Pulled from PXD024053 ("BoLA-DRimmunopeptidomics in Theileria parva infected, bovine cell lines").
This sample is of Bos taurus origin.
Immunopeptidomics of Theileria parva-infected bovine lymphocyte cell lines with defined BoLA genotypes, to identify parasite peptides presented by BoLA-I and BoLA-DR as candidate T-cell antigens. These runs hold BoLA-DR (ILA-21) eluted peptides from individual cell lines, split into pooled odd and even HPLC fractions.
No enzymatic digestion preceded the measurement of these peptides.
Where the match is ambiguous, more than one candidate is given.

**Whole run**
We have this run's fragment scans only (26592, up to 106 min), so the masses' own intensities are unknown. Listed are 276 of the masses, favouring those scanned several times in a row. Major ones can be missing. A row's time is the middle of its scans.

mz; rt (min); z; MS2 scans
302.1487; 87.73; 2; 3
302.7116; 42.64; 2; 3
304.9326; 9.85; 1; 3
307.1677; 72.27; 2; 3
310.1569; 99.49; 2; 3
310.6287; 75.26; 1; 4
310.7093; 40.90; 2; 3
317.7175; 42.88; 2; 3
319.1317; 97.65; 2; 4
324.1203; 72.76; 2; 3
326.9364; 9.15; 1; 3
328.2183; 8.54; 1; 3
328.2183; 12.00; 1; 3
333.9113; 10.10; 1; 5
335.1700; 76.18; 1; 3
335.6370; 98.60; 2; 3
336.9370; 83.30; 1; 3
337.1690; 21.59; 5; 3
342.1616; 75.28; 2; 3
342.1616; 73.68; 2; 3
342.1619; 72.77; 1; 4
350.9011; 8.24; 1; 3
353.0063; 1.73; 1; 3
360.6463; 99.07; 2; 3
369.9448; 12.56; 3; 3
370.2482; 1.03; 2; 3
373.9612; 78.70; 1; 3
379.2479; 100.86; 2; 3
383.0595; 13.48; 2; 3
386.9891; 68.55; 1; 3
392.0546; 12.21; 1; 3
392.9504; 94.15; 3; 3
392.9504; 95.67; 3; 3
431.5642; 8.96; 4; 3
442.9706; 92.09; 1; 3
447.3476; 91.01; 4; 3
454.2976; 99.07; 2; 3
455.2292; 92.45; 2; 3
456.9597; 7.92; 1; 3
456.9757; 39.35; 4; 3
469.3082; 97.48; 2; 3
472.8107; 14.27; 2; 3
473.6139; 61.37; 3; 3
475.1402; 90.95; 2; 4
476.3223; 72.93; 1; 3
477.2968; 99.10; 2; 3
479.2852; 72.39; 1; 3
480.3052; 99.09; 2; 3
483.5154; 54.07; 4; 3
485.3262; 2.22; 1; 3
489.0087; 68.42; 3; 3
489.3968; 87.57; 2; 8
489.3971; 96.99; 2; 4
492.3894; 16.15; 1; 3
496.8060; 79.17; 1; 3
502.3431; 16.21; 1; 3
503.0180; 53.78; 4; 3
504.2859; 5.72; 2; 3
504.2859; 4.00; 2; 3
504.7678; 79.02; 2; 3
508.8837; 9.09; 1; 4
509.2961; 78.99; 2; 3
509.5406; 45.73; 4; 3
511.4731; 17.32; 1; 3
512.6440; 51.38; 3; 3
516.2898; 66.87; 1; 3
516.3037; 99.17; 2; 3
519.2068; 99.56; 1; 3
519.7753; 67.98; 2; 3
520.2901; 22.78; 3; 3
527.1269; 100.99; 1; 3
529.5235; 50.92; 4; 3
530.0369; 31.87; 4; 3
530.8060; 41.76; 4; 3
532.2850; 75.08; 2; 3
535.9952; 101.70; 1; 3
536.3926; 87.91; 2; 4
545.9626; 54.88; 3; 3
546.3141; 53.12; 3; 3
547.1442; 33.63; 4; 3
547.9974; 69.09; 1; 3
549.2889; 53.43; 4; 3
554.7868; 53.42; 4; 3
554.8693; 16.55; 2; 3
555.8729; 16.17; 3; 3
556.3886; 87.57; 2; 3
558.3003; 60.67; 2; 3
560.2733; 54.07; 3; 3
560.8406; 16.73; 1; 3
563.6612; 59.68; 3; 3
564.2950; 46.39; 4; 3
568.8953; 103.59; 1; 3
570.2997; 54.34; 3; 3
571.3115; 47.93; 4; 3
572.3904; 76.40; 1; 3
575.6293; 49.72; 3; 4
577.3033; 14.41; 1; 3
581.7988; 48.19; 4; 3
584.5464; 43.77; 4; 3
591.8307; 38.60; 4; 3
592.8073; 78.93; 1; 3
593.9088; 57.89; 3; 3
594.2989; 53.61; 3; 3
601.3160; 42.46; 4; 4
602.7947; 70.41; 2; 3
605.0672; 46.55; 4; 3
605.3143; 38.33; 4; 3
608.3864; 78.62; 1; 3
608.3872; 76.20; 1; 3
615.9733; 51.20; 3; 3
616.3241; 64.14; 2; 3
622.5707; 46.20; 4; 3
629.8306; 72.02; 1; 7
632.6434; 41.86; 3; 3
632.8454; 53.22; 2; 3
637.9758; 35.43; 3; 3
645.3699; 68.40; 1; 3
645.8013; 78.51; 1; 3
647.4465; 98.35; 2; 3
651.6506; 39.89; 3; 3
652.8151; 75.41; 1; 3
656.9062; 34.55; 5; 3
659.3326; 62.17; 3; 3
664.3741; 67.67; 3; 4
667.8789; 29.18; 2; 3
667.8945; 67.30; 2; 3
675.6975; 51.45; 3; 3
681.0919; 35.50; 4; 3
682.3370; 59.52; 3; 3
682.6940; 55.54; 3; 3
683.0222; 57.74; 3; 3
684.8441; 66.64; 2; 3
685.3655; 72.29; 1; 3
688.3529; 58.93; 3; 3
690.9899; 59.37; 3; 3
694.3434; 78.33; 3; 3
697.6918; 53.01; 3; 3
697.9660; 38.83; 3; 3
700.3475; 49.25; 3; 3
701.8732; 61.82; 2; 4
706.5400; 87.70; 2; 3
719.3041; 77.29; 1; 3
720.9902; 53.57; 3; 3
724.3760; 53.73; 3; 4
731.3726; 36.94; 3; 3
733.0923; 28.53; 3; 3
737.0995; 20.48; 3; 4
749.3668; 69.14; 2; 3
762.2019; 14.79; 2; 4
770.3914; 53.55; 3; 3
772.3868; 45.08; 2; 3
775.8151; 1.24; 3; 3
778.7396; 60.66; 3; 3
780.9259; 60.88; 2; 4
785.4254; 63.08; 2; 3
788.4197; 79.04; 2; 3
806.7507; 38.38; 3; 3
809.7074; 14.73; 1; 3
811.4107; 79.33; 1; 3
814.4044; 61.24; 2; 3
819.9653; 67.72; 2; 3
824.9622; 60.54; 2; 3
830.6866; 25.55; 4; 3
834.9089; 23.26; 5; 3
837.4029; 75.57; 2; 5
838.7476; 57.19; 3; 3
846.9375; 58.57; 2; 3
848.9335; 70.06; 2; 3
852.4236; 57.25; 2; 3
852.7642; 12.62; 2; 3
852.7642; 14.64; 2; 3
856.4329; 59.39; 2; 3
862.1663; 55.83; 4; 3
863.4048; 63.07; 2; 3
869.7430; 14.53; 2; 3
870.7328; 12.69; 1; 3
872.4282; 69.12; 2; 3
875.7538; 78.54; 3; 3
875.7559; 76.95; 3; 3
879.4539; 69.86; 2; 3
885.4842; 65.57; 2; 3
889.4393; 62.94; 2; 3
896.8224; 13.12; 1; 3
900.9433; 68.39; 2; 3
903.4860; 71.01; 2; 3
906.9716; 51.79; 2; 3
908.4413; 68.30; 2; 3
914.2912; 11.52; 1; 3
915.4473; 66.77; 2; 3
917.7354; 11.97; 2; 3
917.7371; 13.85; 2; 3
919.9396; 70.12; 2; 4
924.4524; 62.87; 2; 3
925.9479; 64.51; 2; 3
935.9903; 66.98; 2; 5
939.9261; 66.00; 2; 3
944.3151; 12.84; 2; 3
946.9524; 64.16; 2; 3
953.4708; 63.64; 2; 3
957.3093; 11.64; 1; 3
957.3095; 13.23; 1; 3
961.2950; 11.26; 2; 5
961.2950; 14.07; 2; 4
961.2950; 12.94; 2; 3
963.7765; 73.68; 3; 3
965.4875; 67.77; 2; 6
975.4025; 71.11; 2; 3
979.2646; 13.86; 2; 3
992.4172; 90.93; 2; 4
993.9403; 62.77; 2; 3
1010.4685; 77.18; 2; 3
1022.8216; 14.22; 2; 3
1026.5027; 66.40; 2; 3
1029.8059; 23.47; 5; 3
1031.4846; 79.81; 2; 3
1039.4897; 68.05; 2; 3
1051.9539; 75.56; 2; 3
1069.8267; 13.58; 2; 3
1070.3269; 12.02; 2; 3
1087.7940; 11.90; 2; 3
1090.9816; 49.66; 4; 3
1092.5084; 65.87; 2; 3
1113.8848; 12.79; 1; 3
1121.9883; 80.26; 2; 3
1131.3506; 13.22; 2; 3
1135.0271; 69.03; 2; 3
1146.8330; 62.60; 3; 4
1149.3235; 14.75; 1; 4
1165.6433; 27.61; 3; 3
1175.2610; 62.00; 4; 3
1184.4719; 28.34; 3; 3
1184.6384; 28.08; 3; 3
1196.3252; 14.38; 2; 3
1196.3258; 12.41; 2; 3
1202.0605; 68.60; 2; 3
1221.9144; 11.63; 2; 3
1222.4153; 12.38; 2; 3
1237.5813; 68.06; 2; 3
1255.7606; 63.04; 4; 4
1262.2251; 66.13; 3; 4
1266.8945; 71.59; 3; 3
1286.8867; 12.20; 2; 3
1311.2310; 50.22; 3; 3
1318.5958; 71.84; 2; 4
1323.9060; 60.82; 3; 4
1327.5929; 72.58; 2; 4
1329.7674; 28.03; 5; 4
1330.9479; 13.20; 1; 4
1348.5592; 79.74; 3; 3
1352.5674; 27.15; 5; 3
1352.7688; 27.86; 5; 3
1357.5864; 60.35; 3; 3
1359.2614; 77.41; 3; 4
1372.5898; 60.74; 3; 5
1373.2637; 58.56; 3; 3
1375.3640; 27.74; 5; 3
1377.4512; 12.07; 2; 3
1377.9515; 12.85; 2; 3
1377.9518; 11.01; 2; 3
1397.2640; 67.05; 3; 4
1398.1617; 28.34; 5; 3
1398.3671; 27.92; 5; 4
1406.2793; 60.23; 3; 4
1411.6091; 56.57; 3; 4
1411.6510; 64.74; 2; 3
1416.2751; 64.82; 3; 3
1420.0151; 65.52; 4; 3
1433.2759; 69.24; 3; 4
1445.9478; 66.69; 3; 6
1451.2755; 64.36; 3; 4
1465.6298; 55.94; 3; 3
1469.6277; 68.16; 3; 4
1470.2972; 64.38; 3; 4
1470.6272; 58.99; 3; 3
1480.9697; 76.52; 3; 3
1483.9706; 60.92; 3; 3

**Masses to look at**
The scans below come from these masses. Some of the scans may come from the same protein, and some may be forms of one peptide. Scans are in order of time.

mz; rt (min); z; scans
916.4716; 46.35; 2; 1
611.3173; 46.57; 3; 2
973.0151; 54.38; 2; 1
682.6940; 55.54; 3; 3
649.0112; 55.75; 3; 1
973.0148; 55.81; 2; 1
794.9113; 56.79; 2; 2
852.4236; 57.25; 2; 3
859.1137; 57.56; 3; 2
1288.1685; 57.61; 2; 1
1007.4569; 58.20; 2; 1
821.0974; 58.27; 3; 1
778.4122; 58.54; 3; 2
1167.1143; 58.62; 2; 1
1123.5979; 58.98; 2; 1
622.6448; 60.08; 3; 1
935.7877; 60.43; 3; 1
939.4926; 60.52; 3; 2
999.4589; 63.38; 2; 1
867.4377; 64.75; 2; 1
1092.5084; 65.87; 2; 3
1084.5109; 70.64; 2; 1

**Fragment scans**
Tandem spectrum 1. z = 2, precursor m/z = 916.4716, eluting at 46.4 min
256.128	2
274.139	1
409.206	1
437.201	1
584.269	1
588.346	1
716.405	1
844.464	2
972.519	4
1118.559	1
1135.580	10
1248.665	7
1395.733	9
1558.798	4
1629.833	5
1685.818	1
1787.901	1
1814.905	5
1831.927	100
Peak annotations: b3-H2O 256.128; b3 274.139; a4 409.206; b4 437.201; b5 584.269; y5 588.346; y6 716.405; y7 844.464; y8 972.519; y9-NH3 1118.559; y9 1135.580; y10 1248.665; y11 1395.733; y12 1558.798; y13 1629.833; b14 1685.818; prec 1831.927
Top candidate: TTAYFLYQQQGRLDK
P(correct): 0.99

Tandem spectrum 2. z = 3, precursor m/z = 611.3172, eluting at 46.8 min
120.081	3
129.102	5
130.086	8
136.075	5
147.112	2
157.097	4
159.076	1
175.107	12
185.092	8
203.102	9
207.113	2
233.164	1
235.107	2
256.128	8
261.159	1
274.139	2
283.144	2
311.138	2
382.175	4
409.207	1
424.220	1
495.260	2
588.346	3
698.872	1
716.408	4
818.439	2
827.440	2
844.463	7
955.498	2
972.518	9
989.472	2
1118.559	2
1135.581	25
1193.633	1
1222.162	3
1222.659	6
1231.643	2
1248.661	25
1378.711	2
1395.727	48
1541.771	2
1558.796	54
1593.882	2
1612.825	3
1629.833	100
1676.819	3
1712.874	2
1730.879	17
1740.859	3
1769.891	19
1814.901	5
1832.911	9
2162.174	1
The same neutral mass as scan 1, in a different charge state and at about the same time. Recurring here: that scan's y6, y7, y8, y9, y10, y11, y12 and y13.
Peak annotations: imm F 120.081; y1-H2O 129.102; y1-NH3 130.086; imm Y 136.075; y1 147.112; a2 175.107; b2-H2O 185.092; b2 203.102; int AY-CO 207.113; int FL-CO 233.164; int AY 235.107; b3-H2O 256.128; int FL 261.159; b3 274.139; int YF-CO 283.144; int YF 311.138; int AYF 382.175; int YFL 424.220; int AYFL 495.260; y5 588.346; y6 716.408; y7-NH3 827.440; y7 844.463; y8-NH3 955.498; y8 972.518; y9-NH3 1118.559; y9 1135.581; y10-NH3 1231.643; y10 1248.661; y11-NH3 1378.711; y11 1395.727; y12-NH3 1541.771; y12 1558.796; y13 1629.833; y14-H2O 1712.874; y14 1730.879
Top candidate: TTAYFLYQQQGRLDK
P(correct): 0.99

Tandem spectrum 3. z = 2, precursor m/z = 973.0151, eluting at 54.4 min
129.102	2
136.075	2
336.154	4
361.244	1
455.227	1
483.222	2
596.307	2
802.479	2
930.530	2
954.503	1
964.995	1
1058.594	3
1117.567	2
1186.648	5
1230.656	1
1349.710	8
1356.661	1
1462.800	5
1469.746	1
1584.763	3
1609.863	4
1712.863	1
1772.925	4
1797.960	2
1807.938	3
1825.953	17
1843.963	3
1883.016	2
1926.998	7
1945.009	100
Peak annotations: imm Y 136.075; b3 336.154; y3 361.244; a4 455.227; b4 483.222; b5 596.307; y7 802.479; y8 930.530; y9 1058.594; y10 1186.648; y11 1349.710; b11 1356.661; y12 1462.800; b12 1469.746; b13 1584.763; y13 1609.863; b14 1712.863; y14 1772.925; a15 1797.960; b15-H2O 1807.938; b15 1825.953; y15 1843.963; prec 1945.009
Top candidate: TAYFLYQQQGRLDKLT
P(correct): 0.99

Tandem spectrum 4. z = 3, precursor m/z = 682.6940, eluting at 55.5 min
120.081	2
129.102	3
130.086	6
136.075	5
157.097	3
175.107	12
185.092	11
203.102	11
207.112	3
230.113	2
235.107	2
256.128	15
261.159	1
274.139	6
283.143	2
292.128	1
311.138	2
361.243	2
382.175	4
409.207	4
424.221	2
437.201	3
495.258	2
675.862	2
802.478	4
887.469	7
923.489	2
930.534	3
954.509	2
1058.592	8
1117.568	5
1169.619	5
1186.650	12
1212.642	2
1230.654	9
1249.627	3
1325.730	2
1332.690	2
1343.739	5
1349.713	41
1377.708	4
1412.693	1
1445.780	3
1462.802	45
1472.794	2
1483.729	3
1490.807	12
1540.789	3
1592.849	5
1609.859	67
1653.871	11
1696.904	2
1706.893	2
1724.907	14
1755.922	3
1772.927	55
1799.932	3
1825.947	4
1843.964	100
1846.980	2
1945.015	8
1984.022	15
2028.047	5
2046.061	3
Against scan 3, this peptide measures about 101.04 Da heavier. Shared peaks include that scan's y8, y9, y10, y11, y12, y13, y14 and y15. Shifted by that mass: that scan's b3 to 437.201 (b4 here).
Peak annotations: imm F 120.081; imm Y 136.075; a2 175.107; b2-H2O 185.092; b2 203.102; int AY-CO 207.112; int AY 235.107; b3-H2O 256.128; int FL 261.159; b3 274.139; int YF-CO 283.143; int YQ 292.128; int YF 311.138; y3 361.243; int AYF 382.175; a4 409.207; int YFL 424.221; b4 437.201; int AYFL 495.258; y7 802.478; y8 930.534; y9 1058.592; y10-NH3 1169.619; y10 1186.650; y11-NH3 1332.690; y11 1349.713; y12-NH3 1445.780; y12 1462.802; y13-NH3 1592.849; y13 1609.859; y14 1772.927; y15-H2O 1825.947; y15 1843.964; y16 1945.015; prec 2046.061
Top candidate: TTAYFLYQQQGRLDKLT
P(correct): 0.99

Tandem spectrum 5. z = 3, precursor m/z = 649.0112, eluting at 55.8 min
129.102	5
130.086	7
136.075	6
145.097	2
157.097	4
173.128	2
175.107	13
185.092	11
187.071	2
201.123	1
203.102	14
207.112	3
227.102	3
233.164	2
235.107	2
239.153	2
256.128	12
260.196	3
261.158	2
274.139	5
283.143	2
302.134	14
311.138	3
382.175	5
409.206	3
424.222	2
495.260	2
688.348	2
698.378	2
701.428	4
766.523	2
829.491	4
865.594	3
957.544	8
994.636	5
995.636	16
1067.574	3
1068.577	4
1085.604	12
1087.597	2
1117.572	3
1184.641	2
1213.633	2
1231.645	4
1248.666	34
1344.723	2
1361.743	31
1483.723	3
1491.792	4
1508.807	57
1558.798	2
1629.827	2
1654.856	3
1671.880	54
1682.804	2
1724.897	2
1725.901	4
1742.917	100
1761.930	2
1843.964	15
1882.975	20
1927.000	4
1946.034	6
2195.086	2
Against scan 4, the neutral mass is about 101.05 Da lighter. Recurring here: that scan's b2 and b3. Moved by the same mass: that scan's y3 to 260.196 (y2 here), y7 to 701.428 (y6 here), y8 to 829.491 (y7 here), y9 to 957.544 (y8 here), y10 to 1085.604 (y9 here).
Peak annotations: imm Y 136.075; a2 175.107; b2-H2O 185.092; b2 203.102; int AY-CO 207.112; int FL-CO 233.164; int AY 235.107; b3-H2O 256.128; y2 260.196; int FL 261.158; b3 274.139; int YF-CO 283.143; int YF 311.138; int AYF 382.175; int YFL 424.222; int AYFL 495.260; y6 701.428; y7 829.491; y8 957.544; y9-NH3 1068.577; y9 1085.604; y10-NH3 1231.645; y10 1248.666; y11-NH3 1344.723; y11 1361.743; y12-NH3 1491.792; y12 1508.807; y13-NH3 1654.856; y13 1671.880; y14-H2O 1724.897; y14-NH3 1725.901; y14 1742.917; y15 1843.964
Top candidate: TTAYFLYQQQGRLDKL
P(correct): 0.99

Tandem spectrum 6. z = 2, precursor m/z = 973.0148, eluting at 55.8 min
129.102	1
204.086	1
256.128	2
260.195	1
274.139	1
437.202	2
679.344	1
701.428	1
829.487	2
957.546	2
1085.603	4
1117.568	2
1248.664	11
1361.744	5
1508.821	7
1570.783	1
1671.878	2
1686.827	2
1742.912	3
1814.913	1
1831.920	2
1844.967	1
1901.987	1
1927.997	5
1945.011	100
Same neutral mass as scan 5, in a different charge state and at about the same time. Recurring here: scan 5's y7, y8, y9, y10, y11, y12, y13 and y14.
Peak annotations: b3-H2O 256.128; y2 260.195; b3 274.139; b4 437.202; b6-H2O 679.344; y6 701.428; y7 829.487; y8 957.546; y9 1085.603; y10 1248.664; y11 1361.744; y12 1508.821; b13 1570.783; y13 1671.878; y14 1742.912; prec 1945.011
Top candidate: TTAYFLYQQQGRLDKL
P(correct): 0.99

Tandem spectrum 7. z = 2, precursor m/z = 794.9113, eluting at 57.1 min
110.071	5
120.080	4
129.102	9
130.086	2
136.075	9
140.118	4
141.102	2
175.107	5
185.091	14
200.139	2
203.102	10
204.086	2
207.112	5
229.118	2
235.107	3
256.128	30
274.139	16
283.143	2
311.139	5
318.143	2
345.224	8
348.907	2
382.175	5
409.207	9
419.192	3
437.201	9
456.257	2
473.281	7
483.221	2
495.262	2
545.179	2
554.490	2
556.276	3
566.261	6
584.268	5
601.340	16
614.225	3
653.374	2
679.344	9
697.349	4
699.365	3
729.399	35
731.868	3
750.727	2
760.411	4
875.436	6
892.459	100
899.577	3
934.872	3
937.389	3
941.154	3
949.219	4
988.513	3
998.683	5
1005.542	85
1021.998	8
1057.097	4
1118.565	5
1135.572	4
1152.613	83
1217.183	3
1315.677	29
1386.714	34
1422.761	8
Relative to scan 1, the neutral mass is about 243.12 Da lighter. The peaks in common include scan 1's b3, b4 and b5. Shifted by that mass: scan 1's y5 to 345.224 (y3 here), y6 to 473.281 (y4 here), y7 to 601.340 (y5 here), y8 to 729.399 (y6 here), y9 to 892.459 (y7 here).
Peak annotations: imm F 120.080; imm Y 136.075; a2 175.107; b2-H2O 185.091; b2 203.102; int AY-CO 207.112; int AY 235.107; b3-H2O 256.128; b3 274.139; int YF-CO 283.143; int YF 311.139; y3 345.224; int AYF 382.175; a4 409.207; b4-H2O 419.192; b4 437.201; y4-NH3 456.257; y4 473.281; int TAYF 483.221; int AYFL 495.262; a5 556.276; b5-H2O 566.261; b5 584.268; y5 601.340; b6-H2O 679.344; b6 697.349; y6 729.399; y7-NH3 875.436; y7 892.459; y8-NH3 988.513; y8 1005.542; y9 1152.613; y10 1315.677; y11 1386.714
Top candidate: TTAYFLYQQQGRL
P(correct): 0.99

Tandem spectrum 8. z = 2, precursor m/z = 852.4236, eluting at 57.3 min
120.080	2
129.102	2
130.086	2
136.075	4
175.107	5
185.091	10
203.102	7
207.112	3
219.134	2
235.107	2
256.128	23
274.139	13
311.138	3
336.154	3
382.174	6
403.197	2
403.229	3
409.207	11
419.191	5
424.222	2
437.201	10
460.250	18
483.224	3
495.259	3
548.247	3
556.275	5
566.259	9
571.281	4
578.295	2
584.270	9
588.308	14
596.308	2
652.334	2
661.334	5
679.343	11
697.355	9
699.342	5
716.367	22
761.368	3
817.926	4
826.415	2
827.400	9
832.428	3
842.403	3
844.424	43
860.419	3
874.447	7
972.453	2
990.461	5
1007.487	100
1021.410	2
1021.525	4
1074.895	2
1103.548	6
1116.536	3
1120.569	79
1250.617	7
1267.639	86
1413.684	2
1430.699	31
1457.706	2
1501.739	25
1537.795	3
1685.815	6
Relative to scan 7, the neutral mass is about 115.02 Da heavier. Shared peaks include scan 7's b2, b3, b4, b5 and b6. Shifted by that mass: that scan's y3 to 460.250 (y4 here), y4 to 588.308 (y5 here), y5 to 716.367 (y6 here), y6 to 844.424 (y7 here), y7 to 1007.487 (y8 here).
Peak annotations: imm F 120.080; imm Y 136.075; a2 175.107; b2-H2O 185.091; b2 203.102; int AY-CO 207.112; int AY 235.107; b3-H2O 256.128; b3 274.139; int YF 311.138; int TAY 336.154; int AYF 382.174; y3 403.229; a4 409.207; b4-H2O 419.191; int YFL 424.222; b4 437.201; y4 460.250; int TAYF 483.224; int AYFL 495.259; int YQQQ 548.247; a5 556.275; b5-H2O 566.259; y5-NH3 571.281; b5 584.270; y5 588.308; b6-H2O 679.343; b6 697.355; y6-NH3 699.342; y6 716.367; y7-H2O 826.415; y7-NH3 827.400; b7-H2O 842.403; y7 844.424; b7 860.419; y8-NH3 990.461; y8 1007.487; y9-NH3 1103.548; b9 1116.536; y9 1120.569; y10-NH3 1250.617; y10 1267.639; y11-NH3 1413.684; y11 1430.699; b12 1457.706; y12 1501.739
Top candidate: TTAYFLYQQQGRLD
P(correct): 0.99

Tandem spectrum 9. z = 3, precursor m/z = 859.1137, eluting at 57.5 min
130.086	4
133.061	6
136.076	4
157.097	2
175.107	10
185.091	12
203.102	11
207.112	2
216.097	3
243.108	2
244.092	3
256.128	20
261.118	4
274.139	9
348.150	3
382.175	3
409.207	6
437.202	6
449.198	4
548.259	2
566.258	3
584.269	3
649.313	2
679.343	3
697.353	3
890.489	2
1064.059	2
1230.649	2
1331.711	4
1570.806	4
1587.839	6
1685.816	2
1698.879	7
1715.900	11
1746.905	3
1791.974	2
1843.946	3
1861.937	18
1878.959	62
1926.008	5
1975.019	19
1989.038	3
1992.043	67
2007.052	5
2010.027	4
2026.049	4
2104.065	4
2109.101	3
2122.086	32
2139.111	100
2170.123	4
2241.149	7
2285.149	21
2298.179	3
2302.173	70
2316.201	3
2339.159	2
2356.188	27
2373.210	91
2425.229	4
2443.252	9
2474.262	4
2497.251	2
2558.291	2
Relative to scan 4, the neutral mass is about 529.26 Da heavier. The peaks in common include scan 4's b2, b3 and b4. Moved by the same mass: that scan's y3 to 890.489 (y8 here), y7 to 1331.711 (y12 here), y9 to 1587.839 (y14 here), y10 to 1715.900 (y15 here), y11 to 1878.959 (y16 here).
Peak annotations: y1 133.061; imm Y 136.076; a2 175.107; b2-H2O 185.091; b2 203.102; int SQ 216.097; y2-H2O 243.108; y2-NH3 244.092; b3-H2O 256.128; y2 261.118; b3 274.139; y3 348.150; int AYF 382.175; a4 409.207; b4 437.202; y4 449.198; b5-H2O 566.258; b5 584.269; y6 649.313; b6-H2O 679.343; b6 697.353; y8 890.489; b18^2+ 1064.059; y12 1331.711; b13 1570.806; y14 1587.839; b14 1685.816; y15-NH3 1698.879; y15 1715.900; y16-NH3 1861.937; y16 1878.959; y17-NH3 1975.019; y17 1992.043; b17-H2O 2010.027; b18-H2O 2109.101; y18-NH3 2122.086; y18 2139.111; y19-NH3 2285.149; b20-NH3 2298.179; y19 2302.173; y20-NH3 2356.188; y20 2373.210; b21-H2O 2425.229; b21 2443.252; y21 2474.262
Top candidate: TTAYFLYQQQGRLDKLTVTSQN
P(correct): 0.99

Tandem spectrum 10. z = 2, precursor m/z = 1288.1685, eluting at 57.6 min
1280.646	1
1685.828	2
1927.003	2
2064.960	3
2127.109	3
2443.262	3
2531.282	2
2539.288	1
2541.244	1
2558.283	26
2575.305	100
Peak annotations: b14 1685.828; b16 1927.003; b18 2127.109; b21 2443.262; prec 2575.305
Top candidate: TTAYFLYQQQGRLDKLTVTSQN
P(correct): 0.60

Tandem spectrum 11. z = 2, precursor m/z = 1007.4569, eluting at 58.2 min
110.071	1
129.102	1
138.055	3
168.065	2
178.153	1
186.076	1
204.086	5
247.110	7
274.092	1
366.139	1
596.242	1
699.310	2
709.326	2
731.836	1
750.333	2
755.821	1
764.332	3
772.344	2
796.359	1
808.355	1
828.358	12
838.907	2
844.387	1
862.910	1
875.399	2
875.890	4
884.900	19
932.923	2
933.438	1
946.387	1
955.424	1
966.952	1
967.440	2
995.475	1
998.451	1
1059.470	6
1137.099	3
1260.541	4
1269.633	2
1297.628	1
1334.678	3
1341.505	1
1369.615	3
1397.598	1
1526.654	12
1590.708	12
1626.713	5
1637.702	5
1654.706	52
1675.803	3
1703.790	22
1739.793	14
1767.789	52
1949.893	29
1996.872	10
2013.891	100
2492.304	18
Peak annotations: imm H 110.071; y2 247.110; b11^2+ 699.310; b14-H2O^2+ 875.399; b14-NH3^2+ 875.890; b15^2+ 932.923; b7 946.387; y8 955.424; b8-CH4SO 995.475; prec-H2O^2+ 998.451; b8 1059.470; b10 1260.541; a11 1369.615; b11 1397.598; b12 1526.654; b13-CH4SO 1590.708; a13 1626.713; b13 1654.706; b14-CH4SO 1703.790; a14 1739.793; b14 1767.789; prec 2013.891
Top candidate: (+42.01)-M(+15.99)EDQRDLISNHEQLPM
P(correct): 0.99

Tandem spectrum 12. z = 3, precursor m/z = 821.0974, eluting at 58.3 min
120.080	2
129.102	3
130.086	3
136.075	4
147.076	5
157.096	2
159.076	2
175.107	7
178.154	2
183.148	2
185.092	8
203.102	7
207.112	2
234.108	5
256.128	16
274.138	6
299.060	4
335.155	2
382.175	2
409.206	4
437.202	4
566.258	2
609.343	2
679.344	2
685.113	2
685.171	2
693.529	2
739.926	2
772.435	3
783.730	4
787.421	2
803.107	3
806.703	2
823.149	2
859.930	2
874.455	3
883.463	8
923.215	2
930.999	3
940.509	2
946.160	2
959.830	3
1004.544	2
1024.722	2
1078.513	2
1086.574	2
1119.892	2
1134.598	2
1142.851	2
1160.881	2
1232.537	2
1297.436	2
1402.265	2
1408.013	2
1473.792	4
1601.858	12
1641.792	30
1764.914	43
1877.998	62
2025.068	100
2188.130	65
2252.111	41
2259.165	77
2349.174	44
Compared with scan 9, this peptide measures about 114.05 Da lighter. Shared peaks include scan 9's b2, b3 and b4. Moved by the same mass: scan 9's y3 to 234.108 (y2 here), y4 to 335.155 (y3 here), y14 to 1473.792 (y13 here), y15 to 1601.858 (y14 here), y16 to 1764.914 (y15 here).
Peak annotations: imm F 120.080; imm Y 136.075; y1 147.076; a2 175.107; b2-H2O 185.092; b2 203.102; y2 234.108; b3-H2O 256.128; b3 274.138; y3 335.155; int AYF 382.175; a4 409.206; b4 437.202; b5-H2O 566.258; y11^2+ 609.343; b6-H2O 679.344; y8-NH3 874.455; y16-NH3^2+ 930.999; y13 1473.792; y14 1601.858; y15 1764.914; y16 1877.998; y17 2025.068; y18 2188.130; y19 2259.165
Top candidate: TTAYFLYQQQGRLDKLTVTSQ
P(correct): 0.99

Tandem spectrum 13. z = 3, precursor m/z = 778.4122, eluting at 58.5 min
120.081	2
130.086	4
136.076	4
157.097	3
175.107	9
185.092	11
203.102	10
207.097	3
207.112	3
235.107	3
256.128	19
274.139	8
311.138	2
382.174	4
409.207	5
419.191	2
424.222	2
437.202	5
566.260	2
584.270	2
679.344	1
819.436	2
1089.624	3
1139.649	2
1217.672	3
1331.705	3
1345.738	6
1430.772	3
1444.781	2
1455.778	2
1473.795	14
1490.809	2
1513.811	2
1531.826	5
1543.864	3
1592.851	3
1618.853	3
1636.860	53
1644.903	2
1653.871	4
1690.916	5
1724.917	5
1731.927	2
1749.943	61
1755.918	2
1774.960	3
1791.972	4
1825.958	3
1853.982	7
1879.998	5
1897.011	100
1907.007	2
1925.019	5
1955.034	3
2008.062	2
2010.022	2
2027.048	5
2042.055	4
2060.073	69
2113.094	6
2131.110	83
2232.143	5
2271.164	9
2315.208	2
Relative to scan 12, this peptide measures about 128.06 Da lighter. The peaks in common include that scan's b2, b3 and b4. Shifted by that mass: that scan's y3 to 207.097 (y2 here), y13 to 1345.738 (y12 here), y14 to 1473.795 (y13 here), y15 to 1636.860 (y14 here), y16 to 1749.943 (y15 here).
Peak annotations: imm F 120.081; imm Y 136.076; a2 175.107; b2-H2O 185.092; b2 203.102; y2 207.097; int AY-CO 207.112; int AY 235.107; b3-H2O 256.128; b3 274.139; int YF 311.138; int AYF 382.174; a4 409.207; b4-H2O 419.191; int YFL 424.222; b4 437.202; b5-H2O 566.260; b5 584.270; b6-H2O 679.344; y10 1089.624; y11 1217.672; y12 1345.738; y13-H2O 1455.778; y13 1473.795; y14-H2O 1618.853; y14 1636.860; y15-H2O 1731.927; y15 1749.943; y16-NH3 1879.998; y16 1897.011; b17-H2O 2010.022; y17-H2O 2042.055; y17 2060.073; y18-H2O 2113.094; y18 2131.110; y19 2232.143
Top candidate: TTAYFLYQQQGRLDKLTVTS
P(correct): 0.99

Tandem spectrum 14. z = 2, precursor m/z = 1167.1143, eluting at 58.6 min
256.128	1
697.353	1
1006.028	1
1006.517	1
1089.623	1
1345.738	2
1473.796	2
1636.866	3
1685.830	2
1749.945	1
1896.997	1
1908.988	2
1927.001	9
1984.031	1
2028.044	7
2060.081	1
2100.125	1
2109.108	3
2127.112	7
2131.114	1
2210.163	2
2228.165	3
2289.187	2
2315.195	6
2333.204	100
The same neutral mass as scan 13, at another charge and at about the same time. The peaks in common include that scan's y10, y12, y13, y14, y15, y16, y17 and y18.
Peak annotations: b3-H2O 256.128; b6 697.353; y10 1089.623; y12 1345.738; y13 1473.796; y14 1636.866; b14 1685.830; y15 1749.945; y16 1896.997; b16-H2O 1908.988; b16 1927.001; b17 2028.044; y17 2060.081; b18-H2O 2109.108; b18 2127.112; y18 2131.114; b19-H2O 2210.163; b19 2228.165; prec 2333.204
Top candidate: TTAYFLYQQQGRLDKLTVTS
P(correct): 0.99

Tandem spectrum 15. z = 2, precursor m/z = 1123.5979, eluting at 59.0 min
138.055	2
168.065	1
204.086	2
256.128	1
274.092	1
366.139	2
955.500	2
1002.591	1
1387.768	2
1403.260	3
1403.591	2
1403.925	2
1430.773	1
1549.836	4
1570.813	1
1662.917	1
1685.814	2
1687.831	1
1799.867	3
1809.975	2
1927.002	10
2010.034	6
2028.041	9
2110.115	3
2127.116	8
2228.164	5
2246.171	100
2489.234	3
Compared with scan 14, this peptide measures about 87.03 Da lighter. The peaks in common include scan 14's b14, b16, b17 and b18. Shifted by that mass: that scan's y10 to 1002.591 (y9 here), y14 to 1549.836 (y13 here), y15 to 1662.917 (y14 here), y16 to 1809.975 (y15 here).
Peak annotations: b3-H2O 256.128; b16-NH3^2+ 955.500; y9 1002.591; y13 1549.836; b13 1570.813; y14 1662.917; b14 1685.814; y15 1809.975; b16 1927.002; b17-H2O 2010.034; b17 2028.041; b18-NH3 2110.115; b18 2127.116; prec 2246.171
Top candidate: TTAYFLYQQQGRLDKLTVT
P(correct): 0.99

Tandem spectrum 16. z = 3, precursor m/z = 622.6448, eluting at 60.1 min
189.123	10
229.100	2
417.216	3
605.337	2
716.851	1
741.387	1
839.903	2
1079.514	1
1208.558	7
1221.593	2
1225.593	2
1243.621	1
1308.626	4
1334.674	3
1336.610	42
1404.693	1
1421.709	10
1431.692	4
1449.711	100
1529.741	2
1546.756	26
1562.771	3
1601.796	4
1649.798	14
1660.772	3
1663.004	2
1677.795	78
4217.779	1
Peak annotations: y2 189.123; int PM 229.100; y4 417.216; b6 741.387; b9 1079.514; b10 1208.558; y11-NH3 1221.593; a11 1308.626; y12-NH3 1334.674; b11 1336.610; a12 1421.709; b12-H2O 1431.692; b12 1449.711; b13-NH3 1529.741; b13 1546.756; a14 1649.798; b14-NH3 1660.772; b14 1677.795
Top candidate: DQRDLISNHEQLPMLG
P(correct): 0.90

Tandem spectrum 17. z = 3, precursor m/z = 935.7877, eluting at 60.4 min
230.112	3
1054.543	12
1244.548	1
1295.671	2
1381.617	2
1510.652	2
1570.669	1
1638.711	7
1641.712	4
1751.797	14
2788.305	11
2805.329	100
Peak annotations: y10 1054.543; b10 1244.548; y12 1295.671; b11 1381.617; b12 1510.652; b13 1638.711; b14 1751.797; prec 2805.329
Top candidate: (+42.01)-MEDQRDLISNHEQLPMLGQRPGAQ
P(correct): 0.60

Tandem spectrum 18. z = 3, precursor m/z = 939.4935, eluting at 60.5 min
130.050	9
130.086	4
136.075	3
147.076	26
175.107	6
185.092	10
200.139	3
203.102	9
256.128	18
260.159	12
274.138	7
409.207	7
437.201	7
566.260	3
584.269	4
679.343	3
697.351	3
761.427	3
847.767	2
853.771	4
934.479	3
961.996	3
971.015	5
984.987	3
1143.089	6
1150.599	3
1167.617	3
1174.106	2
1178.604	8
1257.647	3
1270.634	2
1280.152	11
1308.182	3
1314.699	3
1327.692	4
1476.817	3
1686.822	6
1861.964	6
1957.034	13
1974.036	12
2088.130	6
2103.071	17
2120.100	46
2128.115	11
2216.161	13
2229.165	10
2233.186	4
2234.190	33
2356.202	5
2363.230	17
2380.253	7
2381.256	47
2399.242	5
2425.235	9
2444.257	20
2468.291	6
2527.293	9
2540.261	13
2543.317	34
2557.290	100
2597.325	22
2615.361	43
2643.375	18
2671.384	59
Against scan 9, the neutral mass is about 241.14 Da heavier. Recurring here: scan 9's b2, b3, b4, b5 and b6. Moved by the same mass: that scan's y15 to 1957.034 (y17 here), y16 to 2120.100 (y18 here), y17 to 2233.186 (y19 here), y18 to 2380.253 (y20 here), y19 to 2543.317 (y21 here).
Peak annotations: y1-NH3 130.050; imm Y 136.075; y1 147.076; a2 175.107; b2-H2O 185.092; b2 203.102; b3-H2O 256.128; y2 260.159; b3 274.138; a4 409.207; b4 437.201; b5-H2O 566.260; b5 584.269; b6-H2O 679.343; b6 697.351; b22-NH3^2+ 1270.634; y17 1957.034; y18-NH3 2103.071; y18 2120.100; y19-NH3 2216.161; y19 2233.186; y20-NH3 2363.230; y20 2380.253; b21-H2O 2425.235; b22-NH3 2540.261; y21 2543.317; b22 2557.290; y22-NH3 2597.325
Top candidate: TTAYFLYQQQGRLDKLTVTSQNLQ
P(correct): 0.90

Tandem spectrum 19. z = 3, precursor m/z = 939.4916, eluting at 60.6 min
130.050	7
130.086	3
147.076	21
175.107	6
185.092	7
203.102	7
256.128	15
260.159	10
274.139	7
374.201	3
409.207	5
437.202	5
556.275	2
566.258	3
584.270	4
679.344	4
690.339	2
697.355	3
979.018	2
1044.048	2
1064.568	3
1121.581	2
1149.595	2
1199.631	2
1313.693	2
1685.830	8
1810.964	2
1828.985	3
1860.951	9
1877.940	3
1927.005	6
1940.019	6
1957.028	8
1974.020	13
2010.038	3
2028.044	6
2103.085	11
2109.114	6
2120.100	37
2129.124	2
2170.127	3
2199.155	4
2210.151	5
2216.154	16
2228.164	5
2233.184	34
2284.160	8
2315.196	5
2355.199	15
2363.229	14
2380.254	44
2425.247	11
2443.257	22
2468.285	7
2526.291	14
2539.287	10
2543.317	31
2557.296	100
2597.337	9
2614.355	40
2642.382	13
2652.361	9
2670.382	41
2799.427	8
The same precursor as scan 18 and at about the same time. The peaks in common include that scan's b22, y1, y2, y17, y18, y19, y20 and y21.
Peak annotations: y1-NH3 130.050; y1 147.076; a2 175.107; b2-H2O 185.092; b2 203.102; b3-H2O 256.128; y2 260.159; b3 274.139; y3 374.201; a4 409.207; b4 437.202; a5 556.275; b5-H2O 566.258; b5 584.270; b6-H2O 679.344; y6 690.339; b6 697.355; y17^2+ 979.018; b20-NH3^2+ 1149.595; b14 1685.830; y16-H2O 1810.964; y16 1828.985; b16 1927.005; y17-NH3 1940.019; y17 1957.028; b17-H2O 2010.038; b17 2028.044; y18-NH3 2103.085; b18-H2O 2109.114; y18 2120.100; b19-H2O 2210.151; y19-NH3 2216.154; b19 2228.164; y19 2233.184; b20 2315.196; y20-NH3 2363.229; y20 2380.254; b21-H2O 2425.247; b21 2443.257; y21-NH3 2526.291; b22-H2O 2539.287; y21 2543.317; b22 2557.296; y22-NH3 2597.337; y22 2614.355; a23 2642.382; b23-H2O 2652.361; b23 2670.382
Top candidate: TTAYFLYQQQGRLDKLTVTSQNLQ
P(correct): 0.99

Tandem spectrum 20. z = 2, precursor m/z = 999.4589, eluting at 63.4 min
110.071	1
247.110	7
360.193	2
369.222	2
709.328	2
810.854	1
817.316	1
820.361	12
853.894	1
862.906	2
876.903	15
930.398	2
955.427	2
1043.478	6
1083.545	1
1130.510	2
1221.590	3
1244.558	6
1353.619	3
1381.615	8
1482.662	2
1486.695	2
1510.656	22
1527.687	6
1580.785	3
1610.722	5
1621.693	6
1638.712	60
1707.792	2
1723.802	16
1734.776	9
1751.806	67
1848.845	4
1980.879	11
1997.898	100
Compared with scan 11, this peptide measures about 16.00 Da lighter. Shared peaks include scan 11's y2 and y8. Shifted by that mass: that scan's b7 to 930.398, b8 to 1043.478, b10 to 1244.558, b11 to 1381.615, b12 to 1510.656.
Peak annotations: imm H 110.071; y2 247.110; y3 360.193; b13-H2O^2+ 810.854; b6 817.316; b7 930.398; y8 955.427; b8 1043.478; b9 1130.510; b10 1244.558; a11 1353.619; b11 1381.615; a12 1482.662; b12 1510.656; y13 1580.785; a13 1610.722; b13-NH3 1621.693; b13 1638.712; a14 1723.802; b14-NH3 1734.776; b14 1751.806; b15 1848.845; prec 1997.898
Top candidate: (+42.01)-MEDQRDLISNHEQLPM
P(correct): 0.99

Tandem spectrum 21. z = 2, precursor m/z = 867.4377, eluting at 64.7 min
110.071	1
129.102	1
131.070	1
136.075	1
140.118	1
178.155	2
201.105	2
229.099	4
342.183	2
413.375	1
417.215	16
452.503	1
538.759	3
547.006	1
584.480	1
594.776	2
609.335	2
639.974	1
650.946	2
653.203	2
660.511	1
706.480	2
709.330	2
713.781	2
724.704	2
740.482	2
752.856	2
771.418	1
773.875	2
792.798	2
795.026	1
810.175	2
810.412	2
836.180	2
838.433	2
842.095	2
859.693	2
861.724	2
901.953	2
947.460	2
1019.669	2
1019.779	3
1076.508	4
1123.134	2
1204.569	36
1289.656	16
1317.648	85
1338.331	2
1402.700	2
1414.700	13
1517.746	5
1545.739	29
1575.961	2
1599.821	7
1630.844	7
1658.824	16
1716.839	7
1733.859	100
Relative to scan 16, the neutral mass is about 132.05 Da lighter. Recurring here: that scan's y4. Moved by the same mass: that scan's b6 to 609.335 (b5 here), b9 to 947.460 (b8 here), b10 to 1076.508 (b9 here), b11 to 1204.569 (b10 here), b12 to 1317.648 (b11 here).
Peak annotations: imm H 110.071; int PM-CO 201.105; int PM 229.099; int LPM 342.183; y4 417.215; b9^2+ 538.759; b5 609.335; b7 810.412; b8 947.460; b9 1076.508; b10 1204.569; a11 1289.656; b11 1317.648; b12 1414.700; a13 1517.746; b13 1545.739; b14 1658.824; prec 1733.859
Top candidate: (-17.03)-QRDLISNHEQLPMLG
P(correct): 0.99

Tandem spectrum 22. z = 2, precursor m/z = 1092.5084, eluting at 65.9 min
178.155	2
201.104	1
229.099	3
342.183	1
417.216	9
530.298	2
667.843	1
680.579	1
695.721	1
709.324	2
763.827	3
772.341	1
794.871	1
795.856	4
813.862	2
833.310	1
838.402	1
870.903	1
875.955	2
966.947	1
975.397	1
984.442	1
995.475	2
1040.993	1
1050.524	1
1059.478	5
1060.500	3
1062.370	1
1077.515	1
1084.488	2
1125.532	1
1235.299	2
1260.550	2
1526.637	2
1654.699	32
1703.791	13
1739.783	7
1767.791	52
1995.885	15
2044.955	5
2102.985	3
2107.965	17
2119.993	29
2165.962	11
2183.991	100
Compared with scan 11, this peptide measures about 170.10 Da heavier. The peaks in common include that scan's b8, b10, b12, b13 and b14. Moved by the same mass: scan 11's y2 to 417.216 (y4 here), y8 to 1125.532 (y10 here).
Peak annotations: int LPM 342.183; y4 417.216; y5 530.298; y12-NH3^2+ 667.843; b12^2+ 763.827; b6 833.310; y15^2+ 875.955; b8-CH4SO 995.475; b8 1059.478; prec-CH4SO^2+ 1060.500; y10 1125.532; b10 1260.550; b12 1526.637; b13 1654.699; b14-CH4SO 1703.791; b14 1767.791; b16 1995.885; prec 2183.991
Top candidate: (+42.01)-M(+15.99)EDQRDLISNHEQLPMLG
P(correct): 0.90

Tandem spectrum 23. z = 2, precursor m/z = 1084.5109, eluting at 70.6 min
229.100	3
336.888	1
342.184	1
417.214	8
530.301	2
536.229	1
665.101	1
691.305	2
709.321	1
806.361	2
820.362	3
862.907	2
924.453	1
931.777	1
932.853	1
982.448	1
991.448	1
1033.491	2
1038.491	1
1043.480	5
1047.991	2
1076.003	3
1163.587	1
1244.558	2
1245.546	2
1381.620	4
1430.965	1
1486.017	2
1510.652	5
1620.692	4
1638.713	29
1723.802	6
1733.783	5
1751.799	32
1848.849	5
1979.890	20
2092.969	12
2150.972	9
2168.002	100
Against scan 22, the neutral mass is about 15.99 Da lighter. Shared peaks include scan 22's y4 and y5. Moved by the same mass: scan 22's b8 to 1043.480, b10 to 1244.558, b12 to 1510.652, b13 to 1638.713, b14 to 1751.799.
Peak annotations: int PM 229.100; int LPM 342.184; y4 417.214; y5 530.301; b11^2+ 691.305; y8 924.453; y9 1038.491; b8 1043.480; prec-NH3^2+ 1076.003; b10 1244.558; b11 1381.620; b12 1510.652; b13-H2O 1620.692; b13 1638.713; a14 1723.802; b14-H2O 1733.783; b14 1751.799; b15 1848.849; b16 1979.890; b17 2092.969; prec 2168.002
Top candidate: (+42.01)-MEDQRDLISNHEQLPMLG
P(correct): 0.99

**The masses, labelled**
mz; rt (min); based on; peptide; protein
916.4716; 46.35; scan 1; TTAYFLYQQQGRLDK; CD74
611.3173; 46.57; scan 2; TTAYFLYQQQGRLDK; CD74
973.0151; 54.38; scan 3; TAYFLYQQQGRLDKLT; CD74
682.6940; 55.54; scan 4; TTAYFLYQQQGRLDKLT; CD74
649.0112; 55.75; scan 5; TTAYFLYQQQGRLDKL; CD74
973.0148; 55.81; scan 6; TTAYFLYQQQGRLDKL; CD74
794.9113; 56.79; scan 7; TTAYFLYQQQGRL; CD74
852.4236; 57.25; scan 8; TTAYFLYQQQGRLD; CD74
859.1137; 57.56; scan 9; TTAYFLYQQQGRLDKLTVTSQN; CD74
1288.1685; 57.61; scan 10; TTAYFLYQQQGRLDKLTVTSQN (uncertain); CD74, if the peptide is right
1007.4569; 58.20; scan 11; (+42.01)-M(+15.99)EDQRDLISNHEQLPM; CD74
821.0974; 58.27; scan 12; TTAYFLYQQQGRLDKLTVTSQ; CD74
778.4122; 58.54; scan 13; TTAYFLYQQQGRLDKLTVTS; CD74
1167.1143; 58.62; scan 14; TTAYFLYQQQGRLDKLTVTS; CD74
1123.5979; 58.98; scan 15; TTAYFLYQQQGRLDKLTVT; CD74
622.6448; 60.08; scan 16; DQRDLISNHEQLPMLG; CD74
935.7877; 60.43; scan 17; (+42.01)-MEDQRDLISNHEQLPMLGQRPGAQ (uncertain); CD74, if the peptide is right
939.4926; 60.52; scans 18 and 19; TTAYFLYQQQGRLDKLTVTSQNLQ; CD74
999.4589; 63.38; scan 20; (+42.01)-MEDQRDLISNHEQLPM; CD74
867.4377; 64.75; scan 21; (-17.03)-QRDLISNHEQLPMLG; CD74
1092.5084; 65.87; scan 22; (+42.01)-M(+15.99)EDQRDLISNHEQLPMLG; CD74
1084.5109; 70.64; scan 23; (+42.01)-MEDQRDLISNHEQLPMLG; CD74

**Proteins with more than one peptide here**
- Scans 1, 2, 3, 4, 5, 6, 7, 8, 9, 11, 12, 13, 14, 15, 16, 18, 19, 20, 21, 22 and 23: 15 peptides of Ia antigen-associated invariant chain (CD74, A0A3Q1MEG8). These scans cover residues 1-18 and 50-73 of its 268 residues. Scans 10 and 17 may belong here too.